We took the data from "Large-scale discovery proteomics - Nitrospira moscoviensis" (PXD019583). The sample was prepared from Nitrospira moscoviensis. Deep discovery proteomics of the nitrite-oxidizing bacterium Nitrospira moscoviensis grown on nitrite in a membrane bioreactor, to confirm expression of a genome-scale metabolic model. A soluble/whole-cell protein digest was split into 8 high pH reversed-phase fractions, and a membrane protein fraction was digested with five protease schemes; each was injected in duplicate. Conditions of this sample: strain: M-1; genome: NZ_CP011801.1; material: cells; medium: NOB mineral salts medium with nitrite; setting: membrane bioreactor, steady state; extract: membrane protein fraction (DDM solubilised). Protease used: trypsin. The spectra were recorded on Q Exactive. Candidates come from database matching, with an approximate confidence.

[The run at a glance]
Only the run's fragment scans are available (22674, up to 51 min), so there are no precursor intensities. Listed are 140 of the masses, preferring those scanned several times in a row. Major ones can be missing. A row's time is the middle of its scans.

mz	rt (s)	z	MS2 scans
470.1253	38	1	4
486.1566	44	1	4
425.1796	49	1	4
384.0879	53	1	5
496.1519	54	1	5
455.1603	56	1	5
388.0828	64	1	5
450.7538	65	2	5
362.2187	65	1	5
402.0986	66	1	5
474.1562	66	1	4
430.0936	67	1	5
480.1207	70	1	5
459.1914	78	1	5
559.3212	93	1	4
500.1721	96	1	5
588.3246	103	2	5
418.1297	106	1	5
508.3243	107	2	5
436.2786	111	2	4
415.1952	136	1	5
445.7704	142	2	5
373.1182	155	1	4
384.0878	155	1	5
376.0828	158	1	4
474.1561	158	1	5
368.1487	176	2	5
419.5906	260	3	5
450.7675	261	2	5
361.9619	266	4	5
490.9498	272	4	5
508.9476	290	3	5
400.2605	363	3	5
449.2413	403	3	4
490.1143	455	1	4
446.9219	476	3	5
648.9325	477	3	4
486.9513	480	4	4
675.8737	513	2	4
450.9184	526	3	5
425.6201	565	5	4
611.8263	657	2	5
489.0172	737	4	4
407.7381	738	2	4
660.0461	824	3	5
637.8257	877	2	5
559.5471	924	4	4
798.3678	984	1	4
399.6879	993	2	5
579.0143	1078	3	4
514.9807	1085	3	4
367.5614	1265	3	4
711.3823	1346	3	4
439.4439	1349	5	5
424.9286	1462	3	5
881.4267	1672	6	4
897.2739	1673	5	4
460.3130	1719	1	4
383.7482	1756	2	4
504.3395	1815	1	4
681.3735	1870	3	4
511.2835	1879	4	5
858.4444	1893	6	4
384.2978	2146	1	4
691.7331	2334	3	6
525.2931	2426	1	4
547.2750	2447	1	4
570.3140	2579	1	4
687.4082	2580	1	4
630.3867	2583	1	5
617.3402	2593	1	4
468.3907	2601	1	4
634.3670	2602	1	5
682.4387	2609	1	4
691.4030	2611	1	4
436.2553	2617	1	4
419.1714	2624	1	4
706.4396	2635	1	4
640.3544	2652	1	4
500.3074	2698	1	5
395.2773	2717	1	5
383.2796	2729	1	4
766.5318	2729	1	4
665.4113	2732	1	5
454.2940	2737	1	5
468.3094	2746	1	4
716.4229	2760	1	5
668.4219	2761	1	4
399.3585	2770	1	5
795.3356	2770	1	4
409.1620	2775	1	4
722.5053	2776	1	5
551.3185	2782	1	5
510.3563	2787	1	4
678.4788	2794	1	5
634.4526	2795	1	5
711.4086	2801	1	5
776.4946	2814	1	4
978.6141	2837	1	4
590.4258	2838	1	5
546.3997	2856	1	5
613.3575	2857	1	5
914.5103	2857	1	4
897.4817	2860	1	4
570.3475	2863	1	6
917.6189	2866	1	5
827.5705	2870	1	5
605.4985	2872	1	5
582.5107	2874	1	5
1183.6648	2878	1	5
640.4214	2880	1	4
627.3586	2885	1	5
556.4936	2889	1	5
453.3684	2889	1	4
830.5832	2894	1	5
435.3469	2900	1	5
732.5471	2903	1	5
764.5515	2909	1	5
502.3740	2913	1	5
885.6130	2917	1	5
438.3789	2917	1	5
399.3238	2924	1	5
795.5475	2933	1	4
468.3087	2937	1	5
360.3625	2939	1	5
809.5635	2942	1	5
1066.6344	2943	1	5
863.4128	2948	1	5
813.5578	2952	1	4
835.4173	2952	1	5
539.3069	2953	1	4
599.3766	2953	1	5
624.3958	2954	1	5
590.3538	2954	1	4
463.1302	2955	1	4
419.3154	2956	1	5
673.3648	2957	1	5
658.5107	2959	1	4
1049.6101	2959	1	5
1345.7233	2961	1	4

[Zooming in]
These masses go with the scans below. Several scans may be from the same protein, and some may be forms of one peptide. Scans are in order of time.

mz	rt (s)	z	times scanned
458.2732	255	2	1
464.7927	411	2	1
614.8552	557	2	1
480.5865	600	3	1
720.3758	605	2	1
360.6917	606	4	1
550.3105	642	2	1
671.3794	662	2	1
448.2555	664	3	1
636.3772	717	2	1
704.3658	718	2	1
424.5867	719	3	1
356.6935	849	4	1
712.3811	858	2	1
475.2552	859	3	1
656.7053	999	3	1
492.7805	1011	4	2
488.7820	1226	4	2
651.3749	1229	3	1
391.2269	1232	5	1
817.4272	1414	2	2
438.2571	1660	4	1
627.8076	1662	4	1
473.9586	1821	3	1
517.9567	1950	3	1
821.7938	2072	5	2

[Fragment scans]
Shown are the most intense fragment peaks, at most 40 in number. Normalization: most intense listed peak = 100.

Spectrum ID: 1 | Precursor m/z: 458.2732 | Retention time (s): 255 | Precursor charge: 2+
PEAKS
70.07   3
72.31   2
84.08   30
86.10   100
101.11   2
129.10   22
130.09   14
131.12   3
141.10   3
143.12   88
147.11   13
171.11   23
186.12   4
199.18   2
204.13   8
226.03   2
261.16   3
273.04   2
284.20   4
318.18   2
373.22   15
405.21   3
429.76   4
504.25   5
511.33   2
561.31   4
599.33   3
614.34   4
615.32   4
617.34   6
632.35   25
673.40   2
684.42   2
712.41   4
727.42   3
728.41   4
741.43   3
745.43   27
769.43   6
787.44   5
Best match: GLLARSGGGK
Conf.: secure, 99%
Protein: Large ribosomal subunit protein uL15 (rplO, A0A0K2G9M5)
Annotated peaks: 84.08: immonium K-NH3 | 86.10: immonium L/I | 101.11: immonium K | 129.10: y1-H2O | 130.09: y1-NH3 | 143.12: a2 | 147.11: y1 | 171.11: b2 | 186.12: y2-H2O | 204.13: y2 | 261.16: y3 | 284.20: b3 | 318.18: y4 | 373.22: y8(2+) | 405.21: y5 | 429.76: y9(2+) | 511.33: b5 | 561.31: y6 | 614.34: y7-H2O | 615.32: y7-NH3 | 632.35: y7 | 684.42: a8 | 712.41: b8 | 727.42: y8-H2O | 728.41: y8-NH3 | 741.43: a9 | 745.43: y8 | 769.43: b9

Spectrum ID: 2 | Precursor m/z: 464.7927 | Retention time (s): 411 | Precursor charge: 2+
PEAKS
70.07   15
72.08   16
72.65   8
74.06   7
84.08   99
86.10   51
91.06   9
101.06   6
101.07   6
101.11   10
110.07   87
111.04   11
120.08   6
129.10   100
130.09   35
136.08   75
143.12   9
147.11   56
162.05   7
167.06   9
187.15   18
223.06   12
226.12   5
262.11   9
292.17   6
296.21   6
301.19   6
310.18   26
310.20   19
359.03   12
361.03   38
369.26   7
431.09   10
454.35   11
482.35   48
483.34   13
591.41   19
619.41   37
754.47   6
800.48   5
Best match: RVILHYK
Conf.: probable, 95%
Protein: 6-phosphogluconate dehydrogenase (NITMOv2_4818, A0A0K2GJS0)
Annotated peaks: 72.08: immonium V | 84.08: immonium K-NH3 | 86.10: immonium L/I | 101.11: immonium K | 110.07: immonium H | 129.10: y1-H2O | 130.09: y1-NH3 | 136.08: immonium Y | 147.11: y1 | 292.17: y2-H2O | 310.18: y2 | 310.20: b5(2+) | 369.26: b3 | 454.35: a4 | 482.35: b4 | 591.41: a5 | 619.41: b5

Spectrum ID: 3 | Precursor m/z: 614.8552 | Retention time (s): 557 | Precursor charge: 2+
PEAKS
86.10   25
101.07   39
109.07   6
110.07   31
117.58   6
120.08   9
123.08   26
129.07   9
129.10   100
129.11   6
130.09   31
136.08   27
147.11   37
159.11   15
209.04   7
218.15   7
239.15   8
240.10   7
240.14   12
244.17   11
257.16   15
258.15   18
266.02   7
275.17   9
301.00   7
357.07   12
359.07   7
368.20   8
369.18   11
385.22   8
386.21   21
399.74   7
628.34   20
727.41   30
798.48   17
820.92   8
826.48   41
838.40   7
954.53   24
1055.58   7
Best match: TQRLEVVQQK
Conf.: secure, 99%
Protein: ATP-dependent protease ATPase subunit HslU (hslU, A0A0K2G716)
Annotated peaks: 86.10: immonium L/I | 101.07: immonium Q | 129.10: y1-H2O | 129.11: immonium R | 130.09: y1-NH3 | 147.11: y1 | 257.16: y2-H2O | 258.15: y2-NH3 | 275.17: y2 | 369.18: b3-NH3 | 385.22: y3-H2O | 386.21: b3 | 628.34: b5 | 727.41: b6 | 798.48: a7 | 826.48: b7 | 954.53: b8

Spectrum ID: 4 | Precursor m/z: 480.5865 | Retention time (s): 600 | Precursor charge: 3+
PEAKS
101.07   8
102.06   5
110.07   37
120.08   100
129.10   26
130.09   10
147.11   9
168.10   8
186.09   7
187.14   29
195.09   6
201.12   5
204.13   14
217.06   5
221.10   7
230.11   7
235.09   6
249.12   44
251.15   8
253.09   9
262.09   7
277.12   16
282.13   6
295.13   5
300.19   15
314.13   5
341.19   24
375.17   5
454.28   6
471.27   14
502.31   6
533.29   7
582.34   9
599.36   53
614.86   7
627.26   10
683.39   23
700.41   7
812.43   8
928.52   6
Best match: M[+15.9949]NLHDLTPARGAK
Conf.: secure, 99%
Protein: Large ribosomal subunit protein uL15 (rplO, A0A0K2G9M5)
Annotated peaks: 110.07: immonium H | 129.10: y1-H2O | 130.09: y1-NH3 | 147.11: y1 | 201.12: y2-NH3 | 262.09: b2 | 300.19: y6(2+) | 314.13: b5(2+) | 375.17: b3 | 502.31: y5 | 533.29: y10(2+) | 582.34: y6-NH3 | 599.36: y6 | 627.26: b5 | 683.39: y7-NH3 | 700.41: y7 | 928.52: y9

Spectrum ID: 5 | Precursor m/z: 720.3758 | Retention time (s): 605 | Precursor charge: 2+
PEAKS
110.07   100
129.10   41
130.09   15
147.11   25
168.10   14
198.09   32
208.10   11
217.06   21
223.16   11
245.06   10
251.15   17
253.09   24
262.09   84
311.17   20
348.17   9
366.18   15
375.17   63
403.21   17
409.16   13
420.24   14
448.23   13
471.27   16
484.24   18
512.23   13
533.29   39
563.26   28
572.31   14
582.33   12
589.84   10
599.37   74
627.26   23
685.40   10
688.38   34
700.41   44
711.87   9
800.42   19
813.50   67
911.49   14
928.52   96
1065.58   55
Same neutral mass as scan 4, at another charge and at about the same time. The peaks in common include scan 4's b2, b3, b5, y1, y6, y7, y9 and y10(2+).
Best match: M[+15.9949]NLHDLTPARGAK
Conf.: secure, 99%
Protein: Large ribosomal subunit protein uL15 (rplO, A0A0K2G9M5)
Annotated peaks: 110.07: immonium H | 129.10: y1-H2O | 130.09: y1-NH3 | 147.11: y1 | 198.09: b2-CH4SO | 223.16: int LH-CO | 245.06: b2-NH3 | 251.15: int LH | 253.09: int HD | 262.09: b2 | 311.17: b3-CH4SO | 366.18: int LHD | 375.17: b3 | 448.23: b4-CH4SO | 484.24: a4 | 512.23: b4 | 533.29: y10(2+) | 563.26: b5-CH4SO | 582.33: y6-NH3 | 589.84: y11(2+) | 599.37: y6 | 627.26: b5 | 688.38: precursor-CH4SO(2+) | 700.41: y7 | 711.87: precursor-NH3(2+) | 813.50: y8 | 911.49: y9-NH3 | 928.52: y9 | 1065.58: y10

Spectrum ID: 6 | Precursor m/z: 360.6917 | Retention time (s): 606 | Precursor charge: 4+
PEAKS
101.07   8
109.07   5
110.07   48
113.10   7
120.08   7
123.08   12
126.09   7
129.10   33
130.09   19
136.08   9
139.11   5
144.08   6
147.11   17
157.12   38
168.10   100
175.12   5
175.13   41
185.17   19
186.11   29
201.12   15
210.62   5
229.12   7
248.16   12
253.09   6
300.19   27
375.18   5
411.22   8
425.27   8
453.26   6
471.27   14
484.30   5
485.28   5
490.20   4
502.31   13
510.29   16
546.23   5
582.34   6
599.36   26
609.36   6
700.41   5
Same neutral mass as scan 4, in a different charge state and at about the same time. The peaks in common include that scan's y1, y5, y6, y6(2+) and y7.
Best match: M[+15.9949]NLHDLTPARGAK
Conf.: probable, 90%
Protein: Large ribosomal subunit protein uL15 (rplO, A0A0K2G9M5)
Annotated peaks: 110.07: immonium H | 129.10: y1-H2O | 130.09: y1-NH3 | 147.11: y1 | 201.12: y2-NH3 | 300.19: y6(2+) | 453.26: int PARGA | 485.28: y5-NH3 | 502.31: y5 | 582.34: y6-NH3 | 599.36: y6 | 700.41: y7

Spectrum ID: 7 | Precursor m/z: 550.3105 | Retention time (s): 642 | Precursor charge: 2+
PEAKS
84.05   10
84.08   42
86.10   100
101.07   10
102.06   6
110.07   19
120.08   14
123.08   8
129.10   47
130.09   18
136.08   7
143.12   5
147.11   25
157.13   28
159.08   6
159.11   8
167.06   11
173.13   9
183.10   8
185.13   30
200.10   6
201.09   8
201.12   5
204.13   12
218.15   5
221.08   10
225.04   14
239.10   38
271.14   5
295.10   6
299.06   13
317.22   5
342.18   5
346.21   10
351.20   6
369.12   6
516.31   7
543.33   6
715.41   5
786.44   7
Best match: IAEAAQAVAQK
Conf.: secure, 99%
Protein: Putative Outer membrane chaperone Skp (NITMOv2_3538, A0A0K2GG53)
Annotated peaks: 84.05: immonium E-H2O | 84.08: immonium K-NH3 | 86.10: immonium L/I | 101.07: immonium Q | 102.06: immonium E | 129.10: y1-H2O | 130.09: y1-NH3 | 147.11: y1 | 157.13: a2 | 185.13: b2 | 271.14: int AAQ | 342.18: int AAQA | 346.21: y3 | 516.31: y5 | 715.41: y7 | 786.44: y8

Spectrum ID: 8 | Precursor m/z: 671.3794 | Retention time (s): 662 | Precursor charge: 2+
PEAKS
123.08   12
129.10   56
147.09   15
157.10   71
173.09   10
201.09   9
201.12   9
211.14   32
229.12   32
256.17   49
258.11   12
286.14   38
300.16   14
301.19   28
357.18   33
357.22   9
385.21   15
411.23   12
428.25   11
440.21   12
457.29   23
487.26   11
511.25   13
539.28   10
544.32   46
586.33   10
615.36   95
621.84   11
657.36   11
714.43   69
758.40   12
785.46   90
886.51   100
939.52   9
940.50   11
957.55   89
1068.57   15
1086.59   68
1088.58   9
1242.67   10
Best match: VGVEATAVASGPRK
Conf.: secure, 99%
Protein: Putative Signal peptide peptidase SppA (NITMOv2_3323, A0A0K2GFI8)
Annotated peaks: 129.10: a2 | 157.10: b2 | 173.09: int AT | 201.09: int EA | 201.12: int VE-CO | 229.12: int VE | 256.17: b3 | 286.14: int GVE | 300.16: int VEA | 357.18: int GVEA | 357.22: a4 | 385.21: b4 | 457.29: y4 | 539.28: b6-H2O | 544.32: y5 | 615.36: y6 | 621.84: y13(2+) | 714.43: y7 | 785.46: y8 | 886.51: y9 | 957.55: y10 | 1086.59: y11 | 1242.67: y13

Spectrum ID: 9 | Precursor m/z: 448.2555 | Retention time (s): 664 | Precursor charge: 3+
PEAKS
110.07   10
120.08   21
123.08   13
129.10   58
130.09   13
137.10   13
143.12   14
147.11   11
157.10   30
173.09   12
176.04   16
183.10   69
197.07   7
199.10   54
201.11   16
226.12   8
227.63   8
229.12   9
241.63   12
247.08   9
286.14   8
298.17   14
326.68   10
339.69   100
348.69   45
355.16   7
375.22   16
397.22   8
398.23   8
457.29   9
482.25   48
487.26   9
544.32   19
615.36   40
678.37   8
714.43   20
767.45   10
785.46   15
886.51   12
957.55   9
Best match: VGVEATAVASGPRK picked at isotope +1
Conf.: secure, 99%
Protein: Putative Signal peptide peptidase SppA (NITMOv2_3323, A0A0K2GFI8)
Annotated peaks: 129.10: a2 | 130.09: y1-NH3 | 147.11: y1 | 157.10: b2 | 286.14: int GVE | 457.29: y4 | 544.32: y5 | 615.36: y6 | 714.43: y7 | 767.45: y8-H2O | 785.46: y8 | 886.51: y9 | 957.55: y10

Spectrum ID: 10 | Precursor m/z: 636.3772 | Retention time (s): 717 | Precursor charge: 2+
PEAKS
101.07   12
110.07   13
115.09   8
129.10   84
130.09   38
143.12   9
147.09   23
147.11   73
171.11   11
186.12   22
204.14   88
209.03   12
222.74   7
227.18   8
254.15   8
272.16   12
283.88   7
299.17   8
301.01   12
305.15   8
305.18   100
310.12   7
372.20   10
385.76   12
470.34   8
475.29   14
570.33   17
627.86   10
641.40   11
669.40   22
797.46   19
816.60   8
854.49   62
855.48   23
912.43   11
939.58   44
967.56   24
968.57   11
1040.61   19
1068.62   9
Best match: NTRVVVQGITGK
Conf.: secure, 99%
Protein: Succinate--CoA ligase [ADP-forming] subunit alpha (sucD, A0A0K2G850)
Annotated peaks: 101.07: immonium Q | 129.10: y1-H2O | 130.09: y1-NH3 | 143.12: int GI-CO | 147.11: y1 | 171.11: int GI | 186.12: y2-H2O | 204.14: y2 | 254.15: int GIT-H2O | 272.16: int GIT | 299.17: int QGI | 305.18: y3 | 372.20: b3 | 475.29: y5 | 570.33: b5 | 627.86: precursor-NH3(2+) | 669.40: b6 | 797.46: b7 | 854.49: b8 | 939.58: a9 | 967.56: b9 | 1068.62: b10

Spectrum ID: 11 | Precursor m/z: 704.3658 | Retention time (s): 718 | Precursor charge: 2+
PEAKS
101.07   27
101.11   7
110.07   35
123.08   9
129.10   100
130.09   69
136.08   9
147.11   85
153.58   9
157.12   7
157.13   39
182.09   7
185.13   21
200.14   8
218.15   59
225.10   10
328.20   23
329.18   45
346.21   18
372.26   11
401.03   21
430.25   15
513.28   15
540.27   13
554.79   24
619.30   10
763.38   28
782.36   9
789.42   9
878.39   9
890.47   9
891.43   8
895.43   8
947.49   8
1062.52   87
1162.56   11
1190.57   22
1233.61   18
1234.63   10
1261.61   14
Best match: LADGRIYTGDQAK
Conf.: secure, 99%
Protein: Putative Signal peptide peptidase SppA (NITMOv2_3323, A0A0K2GFI8)
Annotated peaks: 101.07: immonium Q | 101.11: immonium K | 129.10: y1-H2O | 130.09: y1-NH3 | 136.08: immonium Y | 147.11: y1 | 157.13: a2 | 185.13: b2 | 218.15: y2 | 328.20: y3-H2O | 329.18: y3-NH3 | 346.21: y3 | 513.28: b5 | 554.79: y10(2+) | 619.30: y6 | 782.36: y7 | 789.42: b7 | 890.47: b8 | 947.49: b9 | 1062.52: b10 | 1190.57: b11 | 1261.61: b12

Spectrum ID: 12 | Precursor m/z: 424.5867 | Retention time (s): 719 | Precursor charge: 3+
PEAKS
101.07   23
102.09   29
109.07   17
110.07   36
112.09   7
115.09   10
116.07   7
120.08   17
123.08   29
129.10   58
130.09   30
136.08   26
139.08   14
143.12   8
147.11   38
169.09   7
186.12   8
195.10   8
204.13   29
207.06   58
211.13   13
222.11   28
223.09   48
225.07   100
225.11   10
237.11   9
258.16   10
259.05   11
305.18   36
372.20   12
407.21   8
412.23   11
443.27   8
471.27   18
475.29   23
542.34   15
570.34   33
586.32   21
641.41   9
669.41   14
Same neutral mass as scan 10, at another charge and at about the same time. Shared peaks include that scan's b3, b5, b6, y1, y2, y3 and y5.
Best match: NTRVVVQGITGK
Conf.: secure, 99%
Protein: Succinate--CoA ligase [ADP-forming] subunit alpha (sucD, A0A0K2G850)
Annotated peaks: 101.07: immonium Q | 112.09: immonium R-NH3 | 129.10: y1-H2O | 130.09: y1-NH3 | 147.11: y1 | 186.12: y2-H2O | 204.13: y2 | 305.18: y3 | 372.20: b3 | 443.27: a4 | 471.27: b4 | 475.29: y5 | 542.34: a5 | 570.34: b5 | 586.32: y6-NH3 | 641.41: a6 | 669.41: b6

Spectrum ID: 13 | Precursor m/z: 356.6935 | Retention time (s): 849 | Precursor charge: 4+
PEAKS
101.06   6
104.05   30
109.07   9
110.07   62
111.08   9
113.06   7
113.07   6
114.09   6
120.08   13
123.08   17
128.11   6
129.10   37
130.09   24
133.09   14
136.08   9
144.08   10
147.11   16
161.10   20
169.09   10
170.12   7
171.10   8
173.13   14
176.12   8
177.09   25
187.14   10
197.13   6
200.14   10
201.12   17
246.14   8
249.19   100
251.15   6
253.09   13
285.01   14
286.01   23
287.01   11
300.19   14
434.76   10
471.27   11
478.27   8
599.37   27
Against scan 4, this peptide measures about 15.99 Da lighter. The peaks in common include that scan's y1, y6 and y6(2+).
Best match: MNLHDLTPARGAK
Conf.: uncertain, 60%
Protein: Large ribosomal subunit protein uL15 (rplO, A0A0K2G9M5), if the peptide is right
Annotated peaks: 104.05: immonium M | 110.07: immonium H | 129.10: y1-H2O | 130.09: y1-NH3 | 147.11: y1 | 200.14: y2-H2O | 201.12: y2-NH3 | 300.19: y6(2+) | 599.37: y6

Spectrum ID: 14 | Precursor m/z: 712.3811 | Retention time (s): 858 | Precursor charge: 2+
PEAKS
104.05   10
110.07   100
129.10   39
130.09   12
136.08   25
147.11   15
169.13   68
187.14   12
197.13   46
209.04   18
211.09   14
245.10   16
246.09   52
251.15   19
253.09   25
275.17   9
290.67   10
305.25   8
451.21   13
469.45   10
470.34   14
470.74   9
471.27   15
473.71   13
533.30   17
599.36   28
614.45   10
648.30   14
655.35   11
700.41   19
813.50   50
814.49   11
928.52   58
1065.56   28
Compared with scan 5, the neutral mass is about 15.99 Da lighter. Shared peaks include scan 5's y1, y6, y7, y8, y9 and y10(2+). Shifted by that mass: scan 5's b2 to 246.09.
Best match: MNLHDLTPARGAK
Conf.: secure, 99%
Protein: Large ribosomal subunit protein uL15 (rplO, A0A0K2G9M5)
Annotated peaks: 104.05: immonium M | 110.07: immonium H | 129.10: y1-H2O | 130.09: y1-NH3 | 147.11: y1 | 246.09: b2 | 251.15: int LH | 253.09: int HD | 275.17: y3 | 533.30: y10(2+) | 599.36: y6 | 700.41: y7 | 813.50: y8 | 928.52: y9

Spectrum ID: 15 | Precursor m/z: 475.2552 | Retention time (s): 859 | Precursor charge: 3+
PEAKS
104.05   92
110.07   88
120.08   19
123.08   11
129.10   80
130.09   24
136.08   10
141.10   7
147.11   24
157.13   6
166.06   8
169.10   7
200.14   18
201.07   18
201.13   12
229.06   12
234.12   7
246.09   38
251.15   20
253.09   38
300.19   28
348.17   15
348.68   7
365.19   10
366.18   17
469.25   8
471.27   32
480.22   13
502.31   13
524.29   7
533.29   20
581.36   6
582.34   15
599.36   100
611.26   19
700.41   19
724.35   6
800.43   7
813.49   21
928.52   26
The same neutral mass as scan 14, in a different charge state and at about the same time. Recurring here: that scan's b2, y1, y6, y7, y8, y9 and y10(2+).
Best match: MNLHDLTPARGAK
Conf.: secure, 99%
Protein: Large ribosomal subunit protein uL15 (rplO, A0A0K2G9M5)
Annotated peaks: 104.05: immonium M | 110.07: immonium H | 129.10: y1-H2O | 130.09: y1-NH3 | 141.10: int PA-CO | 147.11: y1 | 169.10: int PA | 200.14: y2-H2O | 201.13: y2-NH3 | 229.06: b2-NH3 | 246.09: b2 | 251.15: int LH | 253.09: int HD | 300.19: y6(2+) | 365.19: int NLH | 366.18: int LHD | 480.22: int NLHD | 502.31: y5 | 524.29: y10-H2O(2+) | 533.29: y10(2+) | 582.34: y6-NH3 | 599.36: y6 | 611.26: b5 | 700.41: y7 | 724.35: b6 | 813.49: y8 | 928.52: y9

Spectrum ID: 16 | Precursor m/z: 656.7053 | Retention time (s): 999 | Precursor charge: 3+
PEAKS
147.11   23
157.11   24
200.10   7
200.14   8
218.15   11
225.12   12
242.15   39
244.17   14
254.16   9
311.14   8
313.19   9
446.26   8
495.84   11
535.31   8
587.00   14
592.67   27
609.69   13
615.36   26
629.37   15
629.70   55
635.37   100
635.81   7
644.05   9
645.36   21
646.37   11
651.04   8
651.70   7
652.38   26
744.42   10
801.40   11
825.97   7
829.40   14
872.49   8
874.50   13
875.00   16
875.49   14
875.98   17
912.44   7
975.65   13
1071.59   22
Best match: RPGFEGGQM[+15.9949]PLIRRLPK
Conf.: probable, 90%
Protein: Large ribosomal subunit protein uL15 (rplO, A0A0K2G9M5)
Annotated peaks: 147.11: y1 | 244.17: y2 | 254.16: b2 | 635.37: precursor-CH4SO(3+) | 651.04: precursor-NH3(3+) | 801.40: a8 | 829.40: b8 | 912.44: b9-CH4SO | 975.65: y8-NH3

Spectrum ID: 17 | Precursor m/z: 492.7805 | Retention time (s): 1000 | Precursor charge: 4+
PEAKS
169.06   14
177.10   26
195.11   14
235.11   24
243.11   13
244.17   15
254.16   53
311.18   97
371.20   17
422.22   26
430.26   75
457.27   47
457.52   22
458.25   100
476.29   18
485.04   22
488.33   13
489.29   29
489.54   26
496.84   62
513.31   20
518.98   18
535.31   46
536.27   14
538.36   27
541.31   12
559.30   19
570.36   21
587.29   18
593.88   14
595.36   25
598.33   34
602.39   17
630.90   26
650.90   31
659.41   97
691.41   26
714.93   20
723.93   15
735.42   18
Best match: RPGFEGGQM[+15.9949]PLIRRLPK
Conf.: probable, 90%
Protein: Large ribosomal subunit protein uL15 (rplO, A0A0K2G9M5)
Annotated peaks: 243.11: int GGQ | 244.17: y2 | 254.16: b2 | 311.18: b3 | 430.26: a4 | 458.25: b4 | 488.33: y8-NH3(2+) | 496.84: y8(2+) | 538.36: y9-CH4SO(2+) | 559.30: a5 | 570.36: y9(2+) | 587.29: b5 | 659.41: y12-CH4SO(2+) | 691.41: y12(2+)

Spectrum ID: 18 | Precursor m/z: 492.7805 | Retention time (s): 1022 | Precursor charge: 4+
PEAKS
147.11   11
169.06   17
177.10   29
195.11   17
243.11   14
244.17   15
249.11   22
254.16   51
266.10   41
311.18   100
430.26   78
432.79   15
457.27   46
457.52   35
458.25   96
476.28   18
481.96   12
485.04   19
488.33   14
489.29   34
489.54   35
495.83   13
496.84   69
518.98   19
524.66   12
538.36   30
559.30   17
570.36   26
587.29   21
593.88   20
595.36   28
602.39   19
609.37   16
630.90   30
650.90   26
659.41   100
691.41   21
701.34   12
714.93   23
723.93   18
Same precursor as scan 17 and at about the same time. Shared peaks include scan 17's b2, b3, b4, b5, y2, y8(2+), y9(2+) and y12(2+).
Best match: RPGFEGGQM[+15.9949]PLIRRLPK
Conf.: secure, 99%
Protein: Large ribosomal subunit protein uL15 (rplO, A0A0K2G9M5)
Annotated peaks: 147.11: y1 | 243.11: int GGQ | 244.17: y2 | 254.16: b2 | 311.18: b3 | 430.26: a4 | 458.25: b4 | 488.33: y8-NH3(2+) | 496.84: y8(2+) | 538.36: y9-CH4SO(2+) | 559.30: a5 | 570.36: y9(2+) | 587.29: b5 | 659.41: y12-CH4SO(2+) | 691.41: y12(2+) | 701.34: b7

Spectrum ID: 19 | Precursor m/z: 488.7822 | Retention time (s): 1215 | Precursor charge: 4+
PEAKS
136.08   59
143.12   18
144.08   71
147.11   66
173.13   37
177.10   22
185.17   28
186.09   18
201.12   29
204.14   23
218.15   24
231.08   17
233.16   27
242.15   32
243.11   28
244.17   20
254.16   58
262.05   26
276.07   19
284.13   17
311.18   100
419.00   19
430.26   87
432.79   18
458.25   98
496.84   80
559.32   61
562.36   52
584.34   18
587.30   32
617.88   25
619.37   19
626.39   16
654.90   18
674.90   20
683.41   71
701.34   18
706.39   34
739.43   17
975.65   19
Against scan 17, this peptide measures about 15.99 Da lighter. Recurring here: scan 17's b2, b3, b4, b5, y2 and y8(2+). Moved by the same mass, divided by the ion's charge: that scan's y9(2+) to 562.36, y12(2+) to 683.41.
Best match: RPGFEGGQMPLIRRLPK
Conf.: secure, 99%
Protein: Large ribosomal subunit protein uL15 (rplO, A0A0K2G9M5)
Annotated peaks: 147.11: y1 | 186.09: int GQ | 243.11: int GGQ | 244.17: y2 | 254.16: b2 | 311.18: b3 | 430.26: a4 | 458.25: b4 | 496.84: y8(2+) | 562.36: y9(2+) | 587.30: b5 | 617.88: y10-NH3(2+) | 626.39: y10(2+) | 654.90: y11(2+) | 674.90: y12-NH3(2+) | 683.41: y12(2+) | 701.34: b7 | 739.43: y13-NH3(2+) | 975.65: y8-NH3

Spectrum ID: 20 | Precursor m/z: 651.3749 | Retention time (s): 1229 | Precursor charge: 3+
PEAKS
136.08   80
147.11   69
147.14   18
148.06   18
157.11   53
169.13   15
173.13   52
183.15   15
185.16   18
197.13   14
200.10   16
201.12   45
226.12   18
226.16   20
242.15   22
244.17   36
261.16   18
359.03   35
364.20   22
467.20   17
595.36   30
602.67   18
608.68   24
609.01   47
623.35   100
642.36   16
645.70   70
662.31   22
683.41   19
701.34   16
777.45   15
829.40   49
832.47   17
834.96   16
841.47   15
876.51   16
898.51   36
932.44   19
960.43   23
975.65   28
Same neutral mass as scan 19, in a different charge state and at about the same time. Shared peaks include that scan's b7, y1, y2 and y12(2+).
Best match: RPGFEGGQMPLIRRLPK
Conf.: probable, 90%
Protein: Large ribosomal subunit protein uL15 (rplO, A0A0K2G9M5)
Annotated peaks: 147.11: y1 | 226.16: y2-H2O | 244.17: y2 | 645.70: precursor-NH3(3+) | 683.41: y12(2+) | 701.34: b7 | 829.40: b8 | 841.47: y15-NH3(2+) | 898.51: y16(2+) | 932.44: a9 | 960.43: b9 | 975.65: y8-NH3

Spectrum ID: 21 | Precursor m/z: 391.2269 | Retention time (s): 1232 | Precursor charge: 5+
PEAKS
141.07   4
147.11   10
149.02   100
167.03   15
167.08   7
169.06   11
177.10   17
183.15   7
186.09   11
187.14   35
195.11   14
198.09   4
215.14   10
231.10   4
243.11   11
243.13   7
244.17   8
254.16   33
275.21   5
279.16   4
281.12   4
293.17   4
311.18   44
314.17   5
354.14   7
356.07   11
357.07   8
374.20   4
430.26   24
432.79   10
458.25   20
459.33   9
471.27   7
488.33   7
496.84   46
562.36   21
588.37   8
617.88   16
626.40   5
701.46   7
Same neutral mass as scan 19, at another charge and at about the same time. Recurring here: that scan's b2, b3, b4, y1, y2, y8(2+), y9(2+) and y10(2+).
Best match: RPGFEGGQMPLIRRLPK
Conf.: secure, 99%
Protein: Large ribosomal subunit protein uL15 (rplO, A0A0K2G9M5)
Annotated peaks: 147.11: y1 | 243.11: int GGQ | 244.17: y2 | 254.16: b2 | 293.17: b3-H2O | 311.18: b3 | 430.26: a4 | 458.25: b4 | 488.33: y8-NH3(2+) | 496.84: y8(2+) | 562.36: y9(2+) | 617.88: y10-NH3(2+) | 626.40: y10(2+)

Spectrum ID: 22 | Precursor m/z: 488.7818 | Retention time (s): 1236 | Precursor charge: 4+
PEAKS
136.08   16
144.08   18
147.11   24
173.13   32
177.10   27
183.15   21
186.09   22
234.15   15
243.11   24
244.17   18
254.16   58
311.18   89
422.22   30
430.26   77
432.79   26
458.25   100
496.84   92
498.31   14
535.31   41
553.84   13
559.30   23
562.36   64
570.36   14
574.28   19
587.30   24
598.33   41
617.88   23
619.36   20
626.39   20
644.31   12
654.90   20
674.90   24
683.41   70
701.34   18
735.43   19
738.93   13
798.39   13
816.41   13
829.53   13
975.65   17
Same neutral mass as scan 21, in a different charge state and at about the same time. Recurring here: scan 21's b2, b3, b4, y1, y2, y8(2+), y9(2+) and y10(2+).
Best match: RPGFEGGQMPLIRRLPK
Conf.: secure, 99%
Protein: Large ribosomal subunit protein uL15 (rplO, A0A0K2G9M5)
Annotated peaks: 147.11: y1 | 186.09: int GQ | 243.11: int GGQ | 244.17: y2 | 254.16: b2 | 311.18: b3 | 430.26: a4 | 458.25: b4 | 496.84: y8(2+) | 553.84: y9-NH3(2+) | 559.30: a5 | 562.36: y9(2+) | 587.30: b5 | 617.88: y10-NH3(2+) | 626.39: y10(2+) | 644.31: b6 | 654.90: y11(2+) | 674.90: y12-NH3(2+) | 683.41: y12(2+) | 701.34: b7 | 738.93: y13-H2O(2+) | 975.65: y8-NH3

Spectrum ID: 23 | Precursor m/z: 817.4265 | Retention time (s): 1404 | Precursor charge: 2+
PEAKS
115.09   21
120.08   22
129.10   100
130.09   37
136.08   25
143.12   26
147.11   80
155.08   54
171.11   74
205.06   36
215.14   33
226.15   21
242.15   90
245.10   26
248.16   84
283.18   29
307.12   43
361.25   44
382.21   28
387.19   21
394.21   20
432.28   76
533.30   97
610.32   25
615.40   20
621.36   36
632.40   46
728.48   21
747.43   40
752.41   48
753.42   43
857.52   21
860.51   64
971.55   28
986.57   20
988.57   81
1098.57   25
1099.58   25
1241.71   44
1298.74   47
Best match: no peptide assigned

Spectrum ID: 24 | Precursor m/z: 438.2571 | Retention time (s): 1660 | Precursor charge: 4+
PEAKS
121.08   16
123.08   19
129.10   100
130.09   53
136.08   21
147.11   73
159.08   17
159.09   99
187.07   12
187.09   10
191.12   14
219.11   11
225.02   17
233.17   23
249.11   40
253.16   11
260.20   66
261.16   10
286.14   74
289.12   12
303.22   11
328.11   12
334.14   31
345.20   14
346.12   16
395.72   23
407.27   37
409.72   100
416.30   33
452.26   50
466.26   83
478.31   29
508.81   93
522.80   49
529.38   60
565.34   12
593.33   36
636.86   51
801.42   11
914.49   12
Best match: FTRQRELILDAFLK
Conf.: secure, 99%
Protein: Ferric uptake regulation protein (fur, A0A0K2G8T7)
Annotated peaks: 129.10: y1-H2O | 130.09: y1-NH3 | 147.11: y1 | 159.08: int DA-CO | 187.07: int DA | 191.12: int AF-CO | 219.11: int AF | 233.17: int FL-CO | 260.20: y2 | 261.16: int FL | 334.14: int DAF | 345.20: b5(2+) | 407.27: y3 | 409.72: b6(2+) | 466.26: b7(2+) | 478.31: y4 | 522.80: b8(2+) | 593.33: y5 | 636.86: b10(2+) | 914.49: b7-NH3

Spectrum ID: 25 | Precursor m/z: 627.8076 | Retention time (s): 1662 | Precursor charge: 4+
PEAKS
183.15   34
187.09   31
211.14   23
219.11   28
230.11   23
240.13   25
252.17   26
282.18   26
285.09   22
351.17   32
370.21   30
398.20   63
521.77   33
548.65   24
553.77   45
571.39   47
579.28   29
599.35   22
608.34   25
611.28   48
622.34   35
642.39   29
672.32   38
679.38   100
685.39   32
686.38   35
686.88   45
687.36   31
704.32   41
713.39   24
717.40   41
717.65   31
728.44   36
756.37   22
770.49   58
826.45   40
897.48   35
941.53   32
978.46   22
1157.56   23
Best match: no confident match

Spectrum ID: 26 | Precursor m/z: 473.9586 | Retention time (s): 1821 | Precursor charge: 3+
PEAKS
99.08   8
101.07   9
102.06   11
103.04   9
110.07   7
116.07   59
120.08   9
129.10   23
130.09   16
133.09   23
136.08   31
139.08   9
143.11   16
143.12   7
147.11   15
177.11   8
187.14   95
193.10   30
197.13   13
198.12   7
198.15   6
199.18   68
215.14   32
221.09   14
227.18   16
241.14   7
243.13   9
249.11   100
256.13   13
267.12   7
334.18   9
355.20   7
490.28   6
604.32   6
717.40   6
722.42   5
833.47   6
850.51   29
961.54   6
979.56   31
Best match: LLTLEGTLRYLK
Conf.: probable, 90%
Protein: Methylated-DNA--protein-cysteine methyltransferase (ogt, A0A0K2GK77)
Annotated peaks: 102.06: immonium E | 129.10: y1-H2O | 130.09: y1-NH3 | 136.08: immonium Y | 147.11: y1 | 199.18: a2 | 227.18: b2 | 490.28: y8(2+) | 850.51: y7 | 961.54: y8-H2O | 979.56: y8

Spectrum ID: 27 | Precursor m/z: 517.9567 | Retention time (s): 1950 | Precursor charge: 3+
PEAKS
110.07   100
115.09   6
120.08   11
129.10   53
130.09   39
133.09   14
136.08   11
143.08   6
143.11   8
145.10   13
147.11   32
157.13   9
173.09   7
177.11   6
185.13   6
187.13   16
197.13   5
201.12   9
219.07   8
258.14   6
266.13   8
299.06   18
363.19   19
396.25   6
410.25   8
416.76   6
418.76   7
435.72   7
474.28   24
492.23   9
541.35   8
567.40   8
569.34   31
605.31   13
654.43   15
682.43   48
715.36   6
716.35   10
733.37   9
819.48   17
Best match: DLRALIHQLESEK
Conf.: secure, 99%
Protein: Alpha,alpha-trehalose-phosphate synthase (UDP-forming) (NITMOv2_2494, A0A0K2GE99)
Annotated peaks: 110.07: immonium H | 129.10: y1-H2O | 130.09: y1-NH3 | 147.11: y1 | 157.13: int AL-CO | 173.09: y3-H2O(2+) | 185.13: int AL | 201.12: a2 | 258.14: y2-H2O | 266.13: int HQ | 363.19: y3 | 410.25: b7(2+) | 435.72: y7(2+) | 474.28: b8(2+) | 492.23: y4 | 541.35: a5 | 569.34: b5 | 605.31: y5 | 654.43: a6 | 682.43: b6 | 715.36: y6-H2O | 716.35: y6-NH3 | 733.37: y6 | 819.48: b7

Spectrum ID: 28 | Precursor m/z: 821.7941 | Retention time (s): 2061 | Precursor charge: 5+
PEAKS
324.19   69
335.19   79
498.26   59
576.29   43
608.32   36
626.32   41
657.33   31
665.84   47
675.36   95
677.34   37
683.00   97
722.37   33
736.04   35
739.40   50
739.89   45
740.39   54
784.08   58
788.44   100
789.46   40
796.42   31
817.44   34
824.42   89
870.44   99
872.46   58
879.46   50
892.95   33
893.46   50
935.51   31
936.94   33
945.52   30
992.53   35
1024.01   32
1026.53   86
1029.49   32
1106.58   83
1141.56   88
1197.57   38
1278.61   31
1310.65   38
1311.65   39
Best match: none found

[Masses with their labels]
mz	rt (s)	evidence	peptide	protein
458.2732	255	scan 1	GLLARSGGGK	rplO
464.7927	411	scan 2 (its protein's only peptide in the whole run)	RVILHYK	6-phosphogluconate dehydrogenase (A0A0K2GJS0) (rests on one peptide)
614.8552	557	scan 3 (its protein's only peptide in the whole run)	TQRLEVVQQK	hslU (rests on one peptide)
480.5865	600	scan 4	M[+15.9949]NLHDLTPARGAK	rplO
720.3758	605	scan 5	M[+15.9949]NLHDLTPARGAK	rplO
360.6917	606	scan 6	M[+15.9949]NLHDLTPARGAK	rplO
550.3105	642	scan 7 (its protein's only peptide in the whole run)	IAEAAQAVAQK	Putative Outer membrane chaperone Skp (A0A0K2GG53) (rests on one peptide)
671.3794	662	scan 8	VGVEATAVASGPRK	Putative Signal peptide peptidase SppA (A0A0K2GFI8)
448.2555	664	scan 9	VGVEATAVASGPRK picked at isotope +1	Putative Signal peptide peptidase SppA (A0A0K2GFI8)
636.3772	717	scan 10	NTRVVVQGITGK	sucD
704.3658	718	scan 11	LADGRIYTGDQAK	Putative Signal peptide peptidase SppA (A0A0K2GFI8)
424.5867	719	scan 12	NTRVVVQGITGK	sucD
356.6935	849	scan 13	MNLHDLTPARGAK (uncertain)	rplO, if the peptide is right
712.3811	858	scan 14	MNLHDLTPARGAK	rplO
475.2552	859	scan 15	MNLHDLTPARGAK	rplO
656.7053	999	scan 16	RPGFEGGQM[+15.9949]PLIRRLPK	rplO
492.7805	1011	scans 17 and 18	RPGFEGGQM[+15.9949]PLIRRLPK	rplO
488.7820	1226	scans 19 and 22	RPGFEGGQMPLIRRLPK	rplO
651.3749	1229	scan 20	RPGFEGGQMPLIRRLPK	rplO
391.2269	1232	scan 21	RPGFEGGQMPLIRRLPK	rplO
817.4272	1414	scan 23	unlabelled	-
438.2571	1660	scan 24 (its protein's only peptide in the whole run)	FTRQRELILDAFLK	fur (rests on one peptide)
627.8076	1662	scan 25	unlabelled	-
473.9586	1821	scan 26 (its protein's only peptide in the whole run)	LLTLEGTLRYLK	ogt (rests on one peptide)
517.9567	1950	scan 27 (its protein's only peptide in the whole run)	DLRALIHQLESEK	Alpha,alpha-trehalose-phosphate synthase (UDP-forming) (A0A0K2GE99) (rests on one peptide)
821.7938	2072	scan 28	unlabelled	-

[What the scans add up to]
- Scans 1, 4, 5, 6, 14, 15, 16, 17, 18, 19, 20, 21 and 22: 3 peptides of Large ribosomal subunit protein uL15 (rplO, A0A0K2G9M5). These scans cover residues 1-13 and 37-63 of its 149 residues. Scan 13 may belong here too.
- Scans 8, 9 and 11: 2 peptides of Putative Signal peptide peptidase SppA (NITMOv2_3323, A0A0K2GFI8). These scans cover residues 168-181 and 228-240 of its 317 residues.